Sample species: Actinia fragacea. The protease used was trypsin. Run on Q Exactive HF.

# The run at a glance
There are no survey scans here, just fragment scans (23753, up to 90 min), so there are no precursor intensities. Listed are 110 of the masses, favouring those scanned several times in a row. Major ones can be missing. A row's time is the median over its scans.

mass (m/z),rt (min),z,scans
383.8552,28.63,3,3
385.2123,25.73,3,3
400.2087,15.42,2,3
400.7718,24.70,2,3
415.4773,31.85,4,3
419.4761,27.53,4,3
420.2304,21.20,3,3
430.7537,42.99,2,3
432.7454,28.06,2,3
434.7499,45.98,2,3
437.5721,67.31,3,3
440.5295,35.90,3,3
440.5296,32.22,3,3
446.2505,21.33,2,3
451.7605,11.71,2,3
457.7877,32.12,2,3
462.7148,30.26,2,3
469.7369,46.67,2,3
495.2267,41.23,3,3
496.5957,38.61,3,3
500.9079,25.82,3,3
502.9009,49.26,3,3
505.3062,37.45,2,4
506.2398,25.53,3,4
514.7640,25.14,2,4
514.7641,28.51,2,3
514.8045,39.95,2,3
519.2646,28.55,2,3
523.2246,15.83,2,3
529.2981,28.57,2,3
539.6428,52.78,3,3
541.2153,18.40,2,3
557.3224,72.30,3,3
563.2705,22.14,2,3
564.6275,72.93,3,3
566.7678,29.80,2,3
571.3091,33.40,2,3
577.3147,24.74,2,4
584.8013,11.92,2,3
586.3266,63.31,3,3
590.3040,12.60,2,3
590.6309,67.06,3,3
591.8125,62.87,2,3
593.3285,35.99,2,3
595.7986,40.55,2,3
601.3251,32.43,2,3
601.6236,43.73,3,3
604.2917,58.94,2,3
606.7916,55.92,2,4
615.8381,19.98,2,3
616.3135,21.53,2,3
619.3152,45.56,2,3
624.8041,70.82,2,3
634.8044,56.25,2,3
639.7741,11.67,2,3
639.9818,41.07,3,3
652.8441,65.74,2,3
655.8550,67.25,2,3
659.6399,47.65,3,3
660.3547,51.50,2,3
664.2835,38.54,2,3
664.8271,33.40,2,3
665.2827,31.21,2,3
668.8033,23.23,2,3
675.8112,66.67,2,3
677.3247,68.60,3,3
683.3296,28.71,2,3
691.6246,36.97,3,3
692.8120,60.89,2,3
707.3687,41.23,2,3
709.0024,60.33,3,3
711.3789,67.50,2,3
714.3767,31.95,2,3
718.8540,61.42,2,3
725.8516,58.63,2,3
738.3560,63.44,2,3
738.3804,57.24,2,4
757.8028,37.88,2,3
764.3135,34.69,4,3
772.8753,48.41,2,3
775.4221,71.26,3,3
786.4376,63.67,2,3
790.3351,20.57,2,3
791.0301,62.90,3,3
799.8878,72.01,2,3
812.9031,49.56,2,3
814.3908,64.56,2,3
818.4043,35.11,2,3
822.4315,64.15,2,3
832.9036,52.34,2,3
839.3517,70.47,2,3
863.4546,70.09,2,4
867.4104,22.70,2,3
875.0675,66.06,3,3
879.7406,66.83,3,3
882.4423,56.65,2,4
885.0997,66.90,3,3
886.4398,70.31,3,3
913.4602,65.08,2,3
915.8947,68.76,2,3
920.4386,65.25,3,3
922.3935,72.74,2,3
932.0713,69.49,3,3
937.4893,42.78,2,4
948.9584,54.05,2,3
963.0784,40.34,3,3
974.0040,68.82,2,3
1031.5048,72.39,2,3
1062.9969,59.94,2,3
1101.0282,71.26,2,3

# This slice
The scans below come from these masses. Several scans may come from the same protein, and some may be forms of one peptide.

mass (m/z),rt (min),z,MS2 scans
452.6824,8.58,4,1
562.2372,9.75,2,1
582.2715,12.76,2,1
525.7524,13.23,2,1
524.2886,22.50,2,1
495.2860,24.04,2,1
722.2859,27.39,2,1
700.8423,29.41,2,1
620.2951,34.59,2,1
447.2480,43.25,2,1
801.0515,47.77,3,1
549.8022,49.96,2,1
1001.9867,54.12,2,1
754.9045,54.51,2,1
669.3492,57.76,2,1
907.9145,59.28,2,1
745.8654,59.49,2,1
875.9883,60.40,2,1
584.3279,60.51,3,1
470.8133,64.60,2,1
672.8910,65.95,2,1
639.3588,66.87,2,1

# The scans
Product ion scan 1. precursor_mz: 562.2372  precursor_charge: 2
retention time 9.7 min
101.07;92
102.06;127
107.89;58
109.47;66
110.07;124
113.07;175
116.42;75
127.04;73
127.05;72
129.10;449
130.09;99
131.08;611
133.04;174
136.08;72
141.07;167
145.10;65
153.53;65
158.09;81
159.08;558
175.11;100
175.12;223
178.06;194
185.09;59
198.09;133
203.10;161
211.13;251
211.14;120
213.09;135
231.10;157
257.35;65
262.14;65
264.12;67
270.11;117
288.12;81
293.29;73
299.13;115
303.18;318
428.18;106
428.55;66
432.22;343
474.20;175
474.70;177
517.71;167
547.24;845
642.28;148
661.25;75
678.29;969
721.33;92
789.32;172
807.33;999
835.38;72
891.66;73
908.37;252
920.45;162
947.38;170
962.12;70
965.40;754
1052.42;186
Top hit: ASGTEMDEQR
Match probability: 0.99
Assigned peaks: {"175.12": "y1", "303.18": "y2", "432.22": "y3", "547.24": "y4", "678.29": "y5", "807.33": "y6", "908.37": "y7", "965.40": "y8", "1052.42": "y9", "159.08": "b2", "158.09": "y1-17", "789.32": "y6-18", "947.38": "y8-18", "474.20": "y8-18^2+", "517.71": "y9-18^2+", "141.07": "b2-18", "198.09": "b3-18", "299.13": "b4-18", "428.18": "b5-18", "131.08": "a2", "203.10": "internal-TE-28", "213.09": "internal-TE-18", "231.10": "internal-TE", "270.11": "internal-GTE-18", "288.12": "internal-GTE", "101.07": "Imm-Q", "102.06": "Imm-E", "474.70": "y8-18^2+ 13C"}

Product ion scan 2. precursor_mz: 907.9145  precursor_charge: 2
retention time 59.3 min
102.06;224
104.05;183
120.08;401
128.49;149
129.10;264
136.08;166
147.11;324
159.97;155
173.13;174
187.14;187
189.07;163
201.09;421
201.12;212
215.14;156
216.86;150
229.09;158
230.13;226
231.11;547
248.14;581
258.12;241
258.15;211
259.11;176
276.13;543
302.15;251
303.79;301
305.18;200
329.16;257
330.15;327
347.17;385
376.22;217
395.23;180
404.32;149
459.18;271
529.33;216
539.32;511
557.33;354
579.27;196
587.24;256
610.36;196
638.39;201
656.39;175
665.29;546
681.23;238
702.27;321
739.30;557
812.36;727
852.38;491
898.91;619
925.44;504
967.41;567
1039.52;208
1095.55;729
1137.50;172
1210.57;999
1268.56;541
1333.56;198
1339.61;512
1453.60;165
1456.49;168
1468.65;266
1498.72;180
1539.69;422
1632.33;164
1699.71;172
Top hit: QFAEEN[Deamidated]GLLFC[Carbamidomethyl]EASAK
Match probability: 0.98
Assigned peaks: {"147.11": "y1", "305.18": "y3", "376.22": "y4", "665.29": "y6", "812.36": "y7", "925.44": "y8", "1095.55": "y10", "1210.57": "y11", "1339.61": "y12", "1468.65": "y13", "1539.69": "y14", "276.13": "b2", "347.17": "b3", "129.10": "y1-18", "201.12": "y2-17", "258.12": "b2-18", "259.11": "b2-17", "329.16": "b3-18", "330.15": "b3-17", "459.18": "b4-17", "587.24": "b5-18", "702.27": "b6-18", "248.14": "a2", "898.91": "precursor-18^2+", "201.09": "internal-AE", "102.06": "Imm-E", "120.08": "Imm-F"}

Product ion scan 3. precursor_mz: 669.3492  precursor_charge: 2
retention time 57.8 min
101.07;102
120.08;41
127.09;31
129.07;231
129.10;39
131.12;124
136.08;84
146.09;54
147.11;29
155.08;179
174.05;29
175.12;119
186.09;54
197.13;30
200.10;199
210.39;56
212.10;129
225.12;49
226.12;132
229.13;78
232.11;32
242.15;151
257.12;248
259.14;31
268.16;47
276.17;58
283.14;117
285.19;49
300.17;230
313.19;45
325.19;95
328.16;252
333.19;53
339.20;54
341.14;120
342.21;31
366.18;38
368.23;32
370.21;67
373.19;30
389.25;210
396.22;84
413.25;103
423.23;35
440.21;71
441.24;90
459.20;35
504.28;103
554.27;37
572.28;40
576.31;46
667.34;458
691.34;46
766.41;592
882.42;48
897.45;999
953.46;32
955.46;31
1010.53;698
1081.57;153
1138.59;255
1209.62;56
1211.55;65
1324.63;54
Top hit: GAAGALMVYDITR
Match probability: 0.99
Assigned peaks: {"175.12": "y1", "276.17": "y2", "389.25": "y3", "504.28": "y4", "667.34": "y5", "766.41": "y6", "897.45": "y7", "1010.53": "y8", "1081.57": "y9", "1138.59": "y10", "1209.62": "y11", "129.07": "b2", "200.10": "b3", "257.12": "b4", "328.16": "b5", "441.24": "b6", "572.28": "b7", "259.14": "y2-17", "423.23": "b6-18", "554.27": "b7-18", "101.07": "a2", "229.13": "a4", "300.17": "a5", "413.25": "a6", "242.15": "internal-GAL", "313.19": "internal-AGAL", "373.19": "internal-GALM", "136.08": "Imm-Y"}

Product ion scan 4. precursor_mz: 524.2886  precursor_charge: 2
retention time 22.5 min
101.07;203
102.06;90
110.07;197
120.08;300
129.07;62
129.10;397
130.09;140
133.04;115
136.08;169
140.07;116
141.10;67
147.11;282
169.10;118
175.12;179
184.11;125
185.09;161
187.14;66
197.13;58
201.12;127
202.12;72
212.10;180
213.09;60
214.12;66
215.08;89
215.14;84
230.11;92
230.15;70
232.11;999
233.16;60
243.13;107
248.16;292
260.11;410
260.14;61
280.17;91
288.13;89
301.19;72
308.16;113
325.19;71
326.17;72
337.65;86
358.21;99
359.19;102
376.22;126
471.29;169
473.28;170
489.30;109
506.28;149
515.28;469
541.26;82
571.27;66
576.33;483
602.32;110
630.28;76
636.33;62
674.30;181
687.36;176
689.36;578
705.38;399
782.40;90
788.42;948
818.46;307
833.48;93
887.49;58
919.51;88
Top hit: QTLESLQTK
Match probability: 0.99
Assigned peaks: {"147.11": "y1", "248.16": "y2", "376.22": "y3", "489.30": "y4", "576.33": "y5", "705.38": "y6", "818.46": "y7", "919.51": "y8", "230.11": "b2", "129.10": "y1-18", "130.09": "y1-17", "230.15": "y2-18", "358.21": "y3-18", "359.19": "y3-17", "471.29": "y4-18", "687.36": "y6-18", "212.10": "b2-18", "213.09": "b2-17", "325.19": "b3-18", "326.17": "b3-17", "541.26": "b5-18", "782.40": "b7-18", "101.07": "a1", "202.12": "a2", "515.28": "precursor-18^2+", "102.06": "Imm-E"}

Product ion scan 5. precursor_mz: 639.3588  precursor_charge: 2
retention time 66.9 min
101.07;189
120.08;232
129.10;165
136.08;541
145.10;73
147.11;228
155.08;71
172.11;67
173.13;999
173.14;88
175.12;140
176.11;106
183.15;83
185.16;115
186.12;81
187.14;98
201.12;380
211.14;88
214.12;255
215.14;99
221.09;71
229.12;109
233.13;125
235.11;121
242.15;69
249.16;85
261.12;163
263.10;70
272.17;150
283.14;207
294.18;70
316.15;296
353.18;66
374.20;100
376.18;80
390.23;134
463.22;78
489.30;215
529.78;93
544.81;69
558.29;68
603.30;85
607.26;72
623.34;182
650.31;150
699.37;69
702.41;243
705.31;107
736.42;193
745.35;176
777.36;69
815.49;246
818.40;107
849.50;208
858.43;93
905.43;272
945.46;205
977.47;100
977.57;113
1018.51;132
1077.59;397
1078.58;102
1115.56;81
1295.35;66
Top hit: SIDFINVVGSVK
Match probability: 0.99
Assigned peaks: {"147.11": "y1", "390.23": "y4", "489.30": "y5", "702.41": "y7", "815.49": "y8", "1077.59": "y10", "201.12": "b2", "316.15": "b3", "463.22": "b4", "129.10": "y1-18", "558.29": "b5-18", "173.13": "a2", "376.18": "internal-IDF", "120.08": "Imm-F"}

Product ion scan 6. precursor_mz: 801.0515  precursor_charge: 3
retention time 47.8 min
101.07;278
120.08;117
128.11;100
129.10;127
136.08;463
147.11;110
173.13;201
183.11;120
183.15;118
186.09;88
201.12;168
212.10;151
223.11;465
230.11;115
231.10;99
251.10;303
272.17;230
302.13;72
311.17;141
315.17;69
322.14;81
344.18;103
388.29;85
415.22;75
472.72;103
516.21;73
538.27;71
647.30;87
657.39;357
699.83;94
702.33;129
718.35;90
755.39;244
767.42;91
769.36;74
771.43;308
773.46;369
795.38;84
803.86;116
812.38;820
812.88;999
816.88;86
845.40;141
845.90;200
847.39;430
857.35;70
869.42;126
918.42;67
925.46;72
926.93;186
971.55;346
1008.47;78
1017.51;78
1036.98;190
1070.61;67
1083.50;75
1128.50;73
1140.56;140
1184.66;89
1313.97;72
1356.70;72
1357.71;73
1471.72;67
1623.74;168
Top hit: VTQGFYSM[Oxidation]DGDNVSINPGDKLK
Match probability: 0.99
Assigned peaks: {"147.11": "y1", "388.29": "y3", "657.39": "y6", "771.43": "y7", "971.55": "y9", "1070.61": "y10", "1184.66": "y11", "1356.70": "y13", "1471.72": "y14", "1008.47": "y18^2+", "1036.98": "y19^2+", "201.12": "b2", "129.10": "y1-18", "183.11": "b2-18", "311.17": "b3-18", "173.13": "a2", "315.17": "internal-SIN", "101.07": "Imm-Q", "120.08": "Imm-F", "136.08": "Imm-Y", "1357.71": "y13 13C"}

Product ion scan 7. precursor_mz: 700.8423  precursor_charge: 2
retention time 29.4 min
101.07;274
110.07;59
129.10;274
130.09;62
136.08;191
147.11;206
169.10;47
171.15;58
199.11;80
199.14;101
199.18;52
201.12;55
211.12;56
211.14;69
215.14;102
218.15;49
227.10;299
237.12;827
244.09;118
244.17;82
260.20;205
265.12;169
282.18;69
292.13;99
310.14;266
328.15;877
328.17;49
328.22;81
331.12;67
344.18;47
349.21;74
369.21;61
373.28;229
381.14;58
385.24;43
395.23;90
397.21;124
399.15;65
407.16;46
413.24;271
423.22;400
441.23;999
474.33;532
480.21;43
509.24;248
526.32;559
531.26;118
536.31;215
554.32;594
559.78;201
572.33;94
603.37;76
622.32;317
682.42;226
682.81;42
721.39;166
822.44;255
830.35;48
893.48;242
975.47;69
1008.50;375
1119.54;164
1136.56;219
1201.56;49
Top hit: TYQDATVIC[Carbamidomethyl]TTK
Match probability: 0.99
Assigned peaks: {"147.11": "y1", "349.21": "y3", "509.24": "y4", "622.32": "y5", "721.39": "y6", "822.44": "y7", "893.48": "y8", "1008.50": "y9", "1136.56": "y10", "265.12": "b2", "129.10": "y1-18", "130.09": "y1-17", "1119.54": "y10-17", "559.78": "y10-18^2+", "237.12": "a2", "385.24": "internal-ATVI", "407.16": "internal-YQD", "101.07": "Imm-Q", "136.08": "Imm-Y"}

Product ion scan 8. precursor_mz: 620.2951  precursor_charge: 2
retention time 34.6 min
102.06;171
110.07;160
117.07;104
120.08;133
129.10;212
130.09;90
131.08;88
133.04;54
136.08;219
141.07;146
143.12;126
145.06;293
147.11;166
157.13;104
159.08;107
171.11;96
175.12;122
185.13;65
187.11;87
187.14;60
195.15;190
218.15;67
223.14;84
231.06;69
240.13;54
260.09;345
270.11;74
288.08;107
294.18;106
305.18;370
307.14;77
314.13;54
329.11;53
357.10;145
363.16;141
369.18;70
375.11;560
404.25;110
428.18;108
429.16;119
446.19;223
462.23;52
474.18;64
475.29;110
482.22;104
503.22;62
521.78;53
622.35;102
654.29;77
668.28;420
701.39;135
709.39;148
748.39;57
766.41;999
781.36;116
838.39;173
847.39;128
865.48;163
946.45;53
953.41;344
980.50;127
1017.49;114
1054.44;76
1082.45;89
Top hit: SGDDVGSFAVSAK
Match probability: 0.99
Assigned peaks: {"147.11": "y1", "218.15": "y2", "305.18": "y3", "404.25": "y4", "475.29": "y5", "622.35": "y6", "709.39": "y7", "766.41": "y8", "865.48": "y9", "980.50": "y10", "145.06": "b2", "260.09": "b3", "375.11": "b4", "474.18": "b5", "129.10": "y1-18", "130.09": "y1-17", "748.39": "y8-18", "357.10": "b4-18", "117.07": "a2", "446.19": "a5", "131.08": "internal-SA-28", "141.07": "internal-SA-18", "143.12": "internal-AV-28", "159.08": "internal-SA", "171.11": "internal-AV", "187.11": "internal-VS", "231.06": "internal-DD", "288.08": "internal-GDD", "363.16": "internal-GSFA", "120.08": "Imm-F"}

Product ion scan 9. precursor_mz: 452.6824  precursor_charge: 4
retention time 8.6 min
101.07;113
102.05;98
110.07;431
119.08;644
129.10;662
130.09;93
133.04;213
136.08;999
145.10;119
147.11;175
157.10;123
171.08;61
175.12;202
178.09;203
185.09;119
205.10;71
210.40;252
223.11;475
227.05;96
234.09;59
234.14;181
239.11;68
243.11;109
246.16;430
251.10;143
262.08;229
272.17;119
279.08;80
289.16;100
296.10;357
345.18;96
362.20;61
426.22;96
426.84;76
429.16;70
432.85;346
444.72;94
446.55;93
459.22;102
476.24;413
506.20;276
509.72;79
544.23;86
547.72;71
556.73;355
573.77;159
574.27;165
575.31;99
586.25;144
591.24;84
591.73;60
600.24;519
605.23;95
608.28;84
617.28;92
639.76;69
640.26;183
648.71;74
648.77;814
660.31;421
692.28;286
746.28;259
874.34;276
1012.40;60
Top hit: TC[Carbamidomethyl]YSPSTHQC[Carbamidomethyl]C[Carbamidomethyl]HNR
Match probability: 0.99
Assigned peaks: {"175.12": "y1", "289.16": "y2", "426.22": "y3", "586.25": "y4", "746.28": "y5", "874.34": "y6", "506.20": "y7^2+", "556.73": "y8^2+", "600.24": "y9^2+", "648.77": "y10^2+", "432.85": "y10^3+", "692.28": "y11^2+", "262.08": "b2", "429.16": "y6-17^2+", "547.72": "y8-18^2+", "591.24": "y9-18^2+", "591.73": "y9-17^2+", "639.76": "y10-18^2+", "640.26": "y10-17^2+", "234.09": "a2", "157.10": "internal-SP-28", "185.09": "internal-SP", "223.11": "internal-YS-28", "239.11": "internal-TH", "251.10": "internal-YS", "101.07": "Imm-Q", "110.07": "Imm-H", "133.04": "Imm-C(cam)", "136.08": "Imm-Y"}

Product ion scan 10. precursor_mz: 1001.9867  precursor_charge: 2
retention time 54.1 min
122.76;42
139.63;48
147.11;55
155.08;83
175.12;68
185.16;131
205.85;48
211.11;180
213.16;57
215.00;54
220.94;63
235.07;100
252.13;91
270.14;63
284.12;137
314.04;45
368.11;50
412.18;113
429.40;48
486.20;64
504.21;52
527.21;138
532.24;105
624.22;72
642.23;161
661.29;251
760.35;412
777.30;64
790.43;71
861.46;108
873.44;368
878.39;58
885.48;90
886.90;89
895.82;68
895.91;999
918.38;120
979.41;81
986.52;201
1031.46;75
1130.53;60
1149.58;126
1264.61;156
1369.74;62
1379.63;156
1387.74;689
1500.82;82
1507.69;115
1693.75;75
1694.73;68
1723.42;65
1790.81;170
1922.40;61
Top hit: IVPGEQDDYLIVENQDR
Match probability: 0.99
Assigned peaks: {"175.12": "y1", "532.24": "y4", "661.29": "y5", "760.35": "y6", "873.44": "y7", "986.52": "y8", "1149.58": "y9", "1264.61": "y10", "1379.63": "y11", "1507.69": "y12", "1693.75": "y14", "1790.81": "y15", "895.91": "y15^2+", "213.16": "b2", "1130.53": "b10", "886.90": "y15-18^2+", "185.16": "a2", "155.08": "internal-PG", "284.12": "internal-PGE", "412.18": "internal-PGEQ", "527.21": "internal-PGEQD", "642.23": "internal-PGEQDD"}

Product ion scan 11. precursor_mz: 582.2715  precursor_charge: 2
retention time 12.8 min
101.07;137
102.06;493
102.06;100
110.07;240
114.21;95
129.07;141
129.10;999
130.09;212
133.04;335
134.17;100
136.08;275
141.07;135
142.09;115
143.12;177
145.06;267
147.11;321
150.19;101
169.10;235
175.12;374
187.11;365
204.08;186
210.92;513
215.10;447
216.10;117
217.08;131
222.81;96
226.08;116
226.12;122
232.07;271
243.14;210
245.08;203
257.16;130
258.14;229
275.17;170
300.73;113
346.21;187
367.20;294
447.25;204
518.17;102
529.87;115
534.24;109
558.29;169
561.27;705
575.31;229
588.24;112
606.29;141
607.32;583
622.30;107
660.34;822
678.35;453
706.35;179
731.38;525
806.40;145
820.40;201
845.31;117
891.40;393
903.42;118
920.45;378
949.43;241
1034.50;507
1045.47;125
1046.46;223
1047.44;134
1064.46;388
Top hit: VDENMQTAQK
Match probability: 0.99
Assigned peaks: {"147.11": "y1", "275.17": "y2", "346.21": "y3", "447.25": "y4", "575.31": "y5", "706.35": "y6", "820.40": "y7", "949.43": "y8", "1064.46": "y9", "215.10": "b2", "129.10": "y1-18", "130.09": "y1-17", "257.16": "y2-18", "258.14": "y2-17", "558.29": "y5-17", "1046.46": "y9-18", "1047.44": "y9-17", "187.11": "a2", "101.07": "Imm-Q", "102.06": "Imm-E"}
Likely interfering peptide: KNNQAPTFSR, charge 2, m/z 581.80; its peaks: y1 175.12, b2 243.14, y5 607.32, y6 678.35, y8 920.45, y9 1034.50

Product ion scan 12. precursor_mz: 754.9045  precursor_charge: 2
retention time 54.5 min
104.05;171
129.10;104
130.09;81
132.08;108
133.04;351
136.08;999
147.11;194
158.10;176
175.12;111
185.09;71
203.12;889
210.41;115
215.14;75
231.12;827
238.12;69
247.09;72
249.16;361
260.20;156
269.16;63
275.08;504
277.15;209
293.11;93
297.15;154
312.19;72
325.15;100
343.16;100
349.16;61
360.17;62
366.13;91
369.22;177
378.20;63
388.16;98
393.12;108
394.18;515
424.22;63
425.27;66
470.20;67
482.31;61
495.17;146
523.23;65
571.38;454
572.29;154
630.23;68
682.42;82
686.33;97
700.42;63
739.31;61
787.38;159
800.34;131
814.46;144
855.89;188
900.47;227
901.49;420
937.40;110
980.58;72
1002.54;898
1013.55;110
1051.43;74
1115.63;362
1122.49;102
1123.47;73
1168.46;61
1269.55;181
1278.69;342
Top hit: MVYLTSNEPTIIK
Match probability: 0.99
Assigned peaks: {"147.11": "y1", "260.20": "y2", "571.38": "y5", "700.42": "y6", "814.46": "y7", "901.49": "y8", "1002.54": "y9", "1115.63": "y10", "1278.69": "y11", "231.12": "b2", "394.18": "b3", "129.10": "y1-18", "130.09": "y1-17", "682.42": "y6-18", "203.12": "a2", "215.14": "internal-LT", "249.16": "internal-YL-28", "277.15": "internal-YL", "312.19": "internal-PTI", "378.20": "internal-YLT", "425.27": "internal-PTII", "104.05": "Imm-M", "136.08": "Imm-Y"}

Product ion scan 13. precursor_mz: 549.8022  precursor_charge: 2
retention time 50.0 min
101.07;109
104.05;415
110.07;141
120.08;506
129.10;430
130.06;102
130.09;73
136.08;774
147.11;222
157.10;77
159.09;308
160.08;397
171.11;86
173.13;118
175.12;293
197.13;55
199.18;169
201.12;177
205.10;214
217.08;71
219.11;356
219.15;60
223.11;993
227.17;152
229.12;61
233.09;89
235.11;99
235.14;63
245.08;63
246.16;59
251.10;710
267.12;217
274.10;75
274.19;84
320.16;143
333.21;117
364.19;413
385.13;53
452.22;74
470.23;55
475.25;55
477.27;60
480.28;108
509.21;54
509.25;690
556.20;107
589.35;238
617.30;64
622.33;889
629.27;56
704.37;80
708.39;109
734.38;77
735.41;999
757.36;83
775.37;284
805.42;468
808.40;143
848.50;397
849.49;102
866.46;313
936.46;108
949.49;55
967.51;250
Top hit: SYILIGNYR
Match probability: 0.99
Assigned peaks: {"175.12": "y1", "452.22": "y3", "509.25": "y4", "622.33": "y5", "735.41": "y6", "848.50": "y7", "251.10": "b2", "364.19": "b3", "477.27": "b4", "233.09": "b2-18", "223.11": "a2", "171.11": "internal-IG", "199.18": "internal-IL-28", "227.17": "internal-IL", "136.08": "Imm-Y"}

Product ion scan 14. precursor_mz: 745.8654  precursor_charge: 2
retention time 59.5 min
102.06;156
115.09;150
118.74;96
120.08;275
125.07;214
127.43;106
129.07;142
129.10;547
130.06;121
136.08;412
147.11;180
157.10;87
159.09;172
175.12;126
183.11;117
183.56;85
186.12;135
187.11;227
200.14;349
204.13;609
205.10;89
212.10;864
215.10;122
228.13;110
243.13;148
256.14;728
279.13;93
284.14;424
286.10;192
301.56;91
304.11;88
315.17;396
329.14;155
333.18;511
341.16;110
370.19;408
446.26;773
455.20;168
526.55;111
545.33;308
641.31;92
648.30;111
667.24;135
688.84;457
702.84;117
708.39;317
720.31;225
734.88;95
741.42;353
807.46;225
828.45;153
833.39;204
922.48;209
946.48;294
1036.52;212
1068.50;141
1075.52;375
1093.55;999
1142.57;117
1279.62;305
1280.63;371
Top hit: GGPWGNDVYVLEGK
Match probability: 0.99
Assigned peaks: {"147.11": "y1", "204.13": "y2", "333.18": "y3", "446.26": "y4", "545.33": "y5", "708.39": "y6", "807.46": "y7", "922.48": "y8", "1036.52": "y9", "1093.55": "y10", "1279.62": "y11", "688.84": "y12^2+", "212.10": "b3", "455.20": "b5", "129.10": "y1-18", "186.12": "y2-18", "187.11": "y2-17", "315.17": "y3-18", "667.24": "b7-17", "215.10": "internal-DV", "243.13": "internal-LE", "256.14": "internal-PW-28", "284.14": "internal-PW", "329.14": "internal-NDV", "341.16": "internal-GPW", "102.06": "Imm-E", "136.08": "Imm-Y", "159.09": "Imm-W", "1280.63": "y11 13C"}

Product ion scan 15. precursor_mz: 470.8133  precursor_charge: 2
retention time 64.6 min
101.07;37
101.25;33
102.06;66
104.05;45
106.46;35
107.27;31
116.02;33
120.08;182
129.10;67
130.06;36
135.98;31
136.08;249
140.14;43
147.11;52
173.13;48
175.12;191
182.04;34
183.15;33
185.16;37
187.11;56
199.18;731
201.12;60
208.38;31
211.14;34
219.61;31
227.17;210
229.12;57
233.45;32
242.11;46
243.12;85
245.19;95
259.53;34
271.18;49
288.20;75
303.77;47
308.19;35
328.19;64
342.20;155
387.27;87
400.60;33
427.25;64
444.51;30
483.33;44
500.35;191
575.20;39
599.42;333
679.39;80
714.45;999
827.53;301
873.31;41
Top hit: ILDVLVLR
Match probability: 0.99
Assigned peaks: {"175.12": "y1", "288.20": "y2", "387.27": "y3", "500.35": "y4", "599.42": "y5", "714.45": "y6", "827.53": "y7", "227.17": "b2", "342.20": "b3", "271.18": "y2-17", "483.33": "y4-17", "199.18": "a2", "201.12": "internal-LD-28", "229.12": "internal-LD", "328.19": "internal-LDV", "427.25": "internal-DVLV"}

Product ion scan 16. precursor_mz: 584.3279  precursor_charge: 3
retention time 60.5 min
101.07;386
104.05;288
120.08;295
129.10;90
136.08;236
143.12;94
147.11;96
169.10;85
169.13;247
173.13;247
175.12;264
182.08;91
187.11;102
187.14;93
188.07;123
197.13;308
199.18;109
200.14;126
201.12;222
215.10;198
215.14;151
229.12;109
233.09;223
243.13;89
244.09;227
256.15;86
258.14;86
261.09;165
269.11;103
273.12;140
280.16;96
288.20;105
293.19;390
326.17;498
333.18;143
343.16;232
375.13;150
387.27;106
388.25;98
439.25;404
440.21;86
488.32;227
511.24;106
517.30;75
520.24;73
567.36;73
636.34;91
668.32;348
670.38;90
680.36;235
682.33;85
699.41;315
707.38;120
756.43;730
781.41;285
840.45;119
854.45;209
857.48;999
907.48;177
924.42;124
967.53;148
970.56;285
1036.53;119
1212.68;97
Top hit: VDQPVEIITGNPTVIR
Match probability: 0.99
Assigned peaks: {"175.12": "y1", "288.20": "y2", "387.27": "y3", "488.32": "y4", "293.19": "y5^2+", "699.41": "y6", "756.43": "y7", "857.48": "y8", "970.56": "y9", "1212.68": "y11", "215.10": "b2", "343.16": "b3", "440.21": "b4", "668.32": "b6", "781.41": "b7", "567.36": "y5-18", "840.45": "y8-17", "187.11": "a2", "273.12": "internal-TGN", "326.17": "internal-PVE", "439.25": "internal-PVEI", "101.07": "Imm-Q"}

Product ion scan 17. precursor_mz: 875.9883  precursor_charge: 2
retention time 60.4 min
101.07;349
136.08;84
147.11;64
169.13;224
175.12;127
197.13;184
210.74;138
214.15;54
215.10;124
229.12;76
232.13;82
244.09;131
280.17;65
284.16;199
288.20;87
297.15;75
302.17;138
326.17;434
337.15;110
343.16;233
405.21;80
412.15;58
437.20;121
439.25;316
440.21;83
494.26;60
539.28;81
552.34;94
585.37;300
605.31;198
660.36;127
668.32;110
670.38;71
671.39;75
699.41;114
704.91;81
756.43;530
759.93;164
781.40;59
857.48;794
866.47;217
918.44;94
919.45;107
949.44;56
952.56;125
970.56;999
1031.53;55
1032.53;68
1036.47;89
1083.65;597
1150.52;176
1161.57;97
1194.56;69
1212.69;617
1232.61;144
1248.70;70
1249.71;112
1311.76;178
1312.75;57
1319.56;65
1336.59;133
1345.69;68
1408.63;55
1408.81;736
The same neutral mass as scan 16, in a different charge state and at about the same time. Recurring here: scan 16's b7, y1, y2, y6, y7, y8, y9 and y11.
Top hit: VDQPVEIITGNPTVIR
Match probability: 0.99
Assigned peaks: {"175.12": "y1", "288.20": "y2", "585.37": "y5", "699.41": "y6", "756.43": "y7", "857.48": "y8", "970.56": "y9", "1083.65": "y10", "1212.69": "y11", "1311.76": "y12", "1408.81": "y13", "704.91": "y13^2+", "215.10": "b2", "343.16": "b3", "440.21": "b4", "539.28": "b5", "668.32": "b6", "781.40": "b7", "952.56": "y9-18", "759.93": "y14-18^2+", "169.13": "internal-PV-28", "197.13": "internal-PV", "229.12": "internal-VE", "244.09": "internal-DQ", "326.17": "internal-PVE", "439.25": "internal-PVEI", "552.34": "internal-PVEII", "101.07": "Imm-Q"}

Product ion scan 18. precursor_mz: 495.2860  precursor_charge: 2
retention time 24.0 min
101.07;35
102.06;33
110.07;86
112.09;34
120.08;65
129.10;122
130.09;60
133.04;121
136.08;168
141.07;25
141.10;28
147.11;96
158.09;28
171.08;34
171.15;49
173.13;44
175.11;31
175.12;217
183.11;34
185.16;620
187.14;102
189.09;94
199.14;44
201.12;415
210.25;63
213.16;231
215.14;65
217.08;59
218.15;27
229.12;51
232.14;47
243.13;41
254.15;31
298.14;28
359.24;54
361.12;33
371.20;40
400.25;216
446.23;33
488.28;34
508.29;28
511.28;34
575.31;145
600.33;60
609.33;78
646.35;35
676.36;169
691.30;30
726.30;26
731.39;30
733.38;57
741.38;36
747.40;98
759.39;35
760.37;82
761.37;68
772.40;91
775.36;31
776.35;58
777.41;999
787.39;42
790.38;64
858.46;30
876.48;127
Top hit: IVTTSEALR
Match probability: 0.99
Assigned peaks: {"175.12": "y1", "359.24": "y3", "488.28": "y4", "575.31": "y5", "676.36": "y6", "777.41": "y7", "876.48": "y8", "213.16": "b2", "158.09": "y1-17", "759.39": "y7-18", "760.37": "y7-17", "858.46": "y8-18", "185.16": "a2", "171.08": "internal-TS-18", "173.13": "internal-VT-28", "183.11": "internal-VT-18", "189.09": "internal-TS", "201.12": "internal-VT", "217.08": "internal-SE", "102.06": "Imm-E", "112.09": "Imm-R-17"}

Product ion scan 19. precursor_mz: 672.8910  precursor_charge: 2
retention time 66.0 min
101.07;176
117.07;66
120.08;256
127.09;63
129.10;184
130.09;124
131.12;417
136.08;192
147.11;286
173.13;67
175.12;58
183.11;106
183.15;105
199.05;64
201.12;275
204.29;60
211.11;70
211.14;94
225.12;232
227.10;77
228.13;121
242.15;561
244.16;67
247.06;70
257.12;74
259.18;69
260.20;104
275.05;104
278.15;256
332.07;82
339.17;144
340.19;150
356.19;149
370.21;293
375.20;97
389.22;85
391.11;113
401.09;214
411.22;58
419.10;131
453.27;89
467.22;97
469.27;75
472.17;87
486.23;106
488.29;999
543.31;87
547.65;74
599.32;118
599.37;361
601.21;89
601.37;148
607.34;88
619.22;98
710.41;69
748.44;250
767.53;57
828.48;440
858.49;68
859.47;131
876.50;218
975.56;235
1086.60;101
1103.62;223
Top hit: LQQVQFLPIMK
Match probability: 0.99
Assigned peaks: {"147.11": "y1", "278.15": "y2", "488.29": "y4", "601.37": "y5", "748.44": "y6", "876.50": "y7", "975.56": "y8", "1103.62": "y9", "242.15": "b2", "370.21": "b3", "469.27": "b4", "129.10": "y1-18", "130.09": "y1-17", "859.47": "y7-17", "1086.60": "y9-17", "225.12": "b2-17", "183.15": "internal-LP-28", "211.14": "internal-LP", "228.13": "internal-QV", "257.12": "internal-QQ", "356.19": "internal-QQV", "375.20": "internal-VQF", "389.22": "internal-QFL", "101.07": "Imm-Q", "120.08": "Imm-F"}

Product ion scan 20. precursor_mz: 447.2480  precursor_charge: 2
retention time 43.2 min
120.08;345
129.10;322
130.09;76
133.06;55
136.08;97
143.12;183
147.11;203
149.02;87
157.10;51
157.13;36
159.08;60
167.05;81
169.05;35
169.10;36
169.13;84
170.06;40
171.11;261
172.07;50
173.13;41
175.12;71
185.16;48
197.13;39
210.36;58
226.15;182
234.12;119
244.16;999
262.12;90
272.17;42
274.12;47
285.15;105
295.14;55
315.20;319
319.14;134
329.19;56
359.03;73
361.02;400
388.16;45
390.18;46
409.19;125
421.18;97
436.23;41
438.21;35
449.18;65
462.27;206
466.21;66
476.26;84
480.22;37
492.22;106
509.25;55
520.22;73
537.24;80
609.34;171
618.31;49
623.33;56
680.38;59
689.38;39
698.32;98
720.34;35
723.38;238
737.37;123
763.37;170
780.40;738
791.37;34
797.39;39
Top hit: LGNFFAPK
Match probability: 0.99
Assigned peaks: {"147.11": "y1", "244.16": "y2", "315.20": "y3", "462.27": "y4", "609.34": "y5", "723.38": "y6", "780.40": "y7", "171.11": "b2", "285.15": "b3", "129.10": "y1-18", "130.09": "y1-17", "226.15": "y2-18", "763.37": "y7-17", "143.12": "a2", "169.10": "internal-AP", "172.07": "internal-GN", "234.12": "internal-NF-28", "262.12": "internal-NF", "295.14": "internal-FF", "319.14": "internal-GNF", "409.19": "internal-NFF", "466.21": "internal-GNFF", "480.22": "internal-NFFA", "120.08": "Imm-F"}

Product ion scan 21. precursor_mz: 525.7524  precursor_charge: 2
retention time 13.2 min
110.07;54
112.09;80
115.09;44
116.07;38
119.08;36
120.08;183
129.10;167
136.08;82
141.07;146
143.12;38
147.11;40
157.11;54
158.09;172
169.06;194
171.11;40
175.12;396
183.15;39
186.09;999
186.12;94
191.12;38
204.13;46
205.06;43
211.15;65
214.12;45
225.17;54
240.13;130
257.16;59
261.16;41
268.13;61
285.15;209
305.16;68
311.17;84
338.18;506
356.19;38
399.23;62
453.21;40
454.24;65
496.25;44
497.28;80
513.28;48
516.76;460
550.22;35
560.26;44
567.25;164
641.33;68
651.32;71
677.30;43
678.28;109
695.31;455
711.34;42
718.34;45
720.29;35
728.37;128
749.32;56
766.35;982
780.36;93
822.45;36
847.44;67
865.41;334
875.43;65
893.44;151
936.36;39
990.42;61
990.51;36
Top hit: ANVAQNDYR
Match probability: 0.99
Assigned peaks: {"175.12": "y1", "338.18": "y2", "453.21": "y3", "567.25": "y4", "695.31": "y5", "766.35": "y6", "865.41": "y7", "186.09": "b2", "285.15": "b3", "356.19": "b4", "157.11": "y1-18", "550.22": "y4-17", "677.30": "y5-18", "678.28": "y5-17", "749.32": "y6-17", "169.06": "b2-17", "268.13": "b3-17", "158.09": "a2", "257.16": "a3", "143.12": "internal-VA-28", "171.11": "internal-VA", "186.12": "internal-NV-28", "214.12": "internal-NV", "112.09": "Imm-R-17", "136.08": "Imm-Y"}
Likely interfering peptide: RIENQSFR, charge 2, m/z 525.28; its peaks: b3 399.23, b4 513.28, b5 641.33, y5 651.32, b6 728.37, y6 780.36, y7 893.44

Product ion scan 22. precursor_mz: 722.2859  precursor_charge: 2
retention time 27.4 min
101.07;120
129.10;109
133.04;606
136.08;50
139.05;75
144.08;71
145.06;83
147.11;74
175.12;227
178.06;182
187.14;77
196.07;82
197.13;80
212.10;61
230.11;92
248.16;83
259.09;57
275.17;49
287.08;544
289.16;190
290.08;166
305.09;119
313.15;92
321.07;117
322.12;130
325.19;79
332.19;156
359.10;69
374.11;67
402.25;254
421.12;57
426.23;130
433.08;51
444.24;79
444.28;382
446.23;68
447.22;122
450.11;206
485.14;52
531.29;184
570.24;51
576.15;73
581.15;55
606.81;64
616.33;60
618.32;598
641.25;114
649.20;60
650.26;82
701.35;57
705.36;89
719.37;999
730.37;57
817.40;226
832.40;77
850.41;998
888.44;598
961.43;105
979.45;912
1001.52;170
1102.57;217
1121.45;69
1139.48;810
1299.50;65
Top hit: GSC[Carbamidomethyl]C[Carbamidomethyl]EMTSELNR
Match probability: 0.99
Assigned peaks: {"175.12": "y1", "289.16": "y2", "402.25": "y3", "531.29": "y4", "618.32": "y5", "719.37": "y6", "850.41": "y7", "979.45": "y8", "1139.48": "y9", "570.24": "y9^2+", "1299.50": "y10", "650.26": "y10^2+", "145.06": "b2", "305.09": "b3", "701.35": "y6-18", "832.40": "y7-18", "961.43": "y8-18", "641.25": "y10-18^2+", "287.08": "b3-18", "576.15": "b5-18", "290.08": "internal-C[Carbamidomethyl]E", "321.07": "internal-C[Carbamidomethyl]C[Carbamidomethyl]", "421.12": "internal-C[Carbamidomethyl]EM", "450.11": "internal-C[Carbamidomethyl]C[Carbamidomethyl]E", "581.15": "internal-C[Carbamidomethyl]C[Carbamidomethyl]EM", "133.04": "Imm-C(cam)"}

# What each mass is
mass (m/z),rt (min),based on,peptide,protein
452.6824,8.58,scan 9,TC[Carbamidomethyl]YSPSTHQC[Carbamidomethyl]C[Carbamidomethyl]HNR,NFX1-type zinc finger-containing protein 1 homolog isoform X1 (A0A6P8IIG7)
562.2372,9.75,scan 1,ASGTEMDEQR,Ras GTPase-activating-like protein IQGAP1 isoform X1 (A0A6P8IA18)
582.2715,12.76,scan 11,VDENMQTAQK,glutamate--cysteine ligase (A0A6P8IS35)
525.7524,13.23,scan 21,ANVAQNDYR,Ras GTPase-activating-like protein IQGAP1 isoform X1 (A0A6P8IA18)
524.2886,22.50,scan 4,QTLESLQTK,Ras GTPase-activating-like protein IQGAP1 isoform X1 (A0A6P8IA18)
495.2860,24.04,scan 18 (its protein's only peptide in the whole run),IVTTSEALR,Protein ZNRD2-like (A0A6P8I0G7) (rests on one peptide)
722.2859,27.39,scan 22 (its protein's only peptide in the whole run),GSC[Carbamidomethyl]C[Carbamidomethyl]EMTSELNR,MAM and LDL-receptor class A domain-containing protein 1-like (A0A6P8HVR9) (rests on one peptide)
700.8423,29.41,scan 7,TYQDATVIC[Carbamidomethyl]TTK,Uncharacterized protein LOC116288820 (A0A6P8H8G8)
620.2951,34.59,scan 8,SGDDVGSFAVSAK,Ras GTPase-activating-like protein IQGAP1 isoform X1 (A0A6P8IA18)
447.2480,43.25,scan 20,LGNFFAPK,Ras GTPase-activating-like protein IQGAP1 isoform X1 (A0A6P8IA18)
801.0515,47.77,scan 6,VTQGFYSM[Oxidation]DGDNVSINPGDKLK,Uncharacterized protein LOC116288820 (A0A6P8H8G8)
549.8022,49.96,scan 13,SYILIGNYR,NFX1-type zinc finger-containing protein 1 homolog isoform X1 (A0A6P8IIG7)
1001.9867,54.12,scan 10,IVPGEQDDYLIVENQDR,Uncharacterized protein LOC116288820 (A0A6P8H8G8)
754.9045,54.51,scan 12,MVYLTSNEPTIIK,Ras GTPase-activating-like protein IQGAP1 isoform X1 (A0A6P8IA18)
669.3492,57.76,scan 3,GAAGALMVYDITR,Ras-related protein Rab-14 (A0A6P8ISB9)
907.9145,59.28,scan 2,QFAEEN[Deamidated]GLLFC[Carbamidomethyl]EASAK,Ras-related protein Rab-14 (A0A6P8ISB9)
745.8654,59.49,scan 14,GGPWGNDVYVLEGK,NFX1-type zinc finger-containing protein 1 homolog isoform X1 (A0A6P8IIG7)
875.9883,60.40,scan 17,VDQPVEIITGNPTVIR,Ras GTPase-activating-like protein IQGAP1 isoform X1 (A0A6P8IA18)
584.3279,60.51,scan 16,VDQPVEIITGNPTVIR,Ras GTPase-activating-like protein IQGAP1 isoform X1 (A0A6P8IA18)
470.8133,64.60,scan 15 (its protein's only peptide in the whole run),ILDVLVLR,Trafficking protein particle complex subunit 5 (A0A6P8IFH7) (rests on one peptide)
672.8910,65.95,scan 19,LQQVQFLPIMK,Sacsin-like (A0A6P8HAD1)
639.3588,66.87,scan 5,SIDFINVVGSVK,a variant or close relative of Sacsin-like (A0A6P8HAD1)

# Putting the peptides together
- Scans 1, 4, 8, 12, 16, 17, 20 and 21: 7 peptides of Ras GTPase-activating-like protein IQGAP1 isoform X1 (LOC116297454, A0A6P8IA18, Actinia tenebrosa). These scans cover residues 29-38, 84-91, 756-768, 865-873, 1051-1066, 1553-1561 and 1642-1654 of its 1705 residues.
- Scans 2 and 3: 2 peptides of Ras-related protein Rab-14 (LOC116303766, A0A6P8ISB9, Actinia tenebrosa). These scans cover residues 84-96 and 142-157 of its 217 residues.
- Scans 5 and 19: 2 peptides of Sacsin-like (LOC116289360, A0A6P8HAD1, Actinia tenebrosa) or of its close relatives.
- Scans 6, 7 and 10: 3 peptides of Uncharacterized protein LOC116288820 (LOC116288820, A0A6P8H8G8, Actinia tenebrosa). These scans cover residues 119-140, 144-160 and 228-239 of its 545 residues.
- Scans 9, 13 and 14: 3 peptides of NFX1-type zinc finger-containing protein 1 homolog isoform X1 (LOC116301614, A0A6P8IIG7, Actinia tenebrosa). These scans cover residues 211-224, 420-428 and 481-494 of its 544 residues.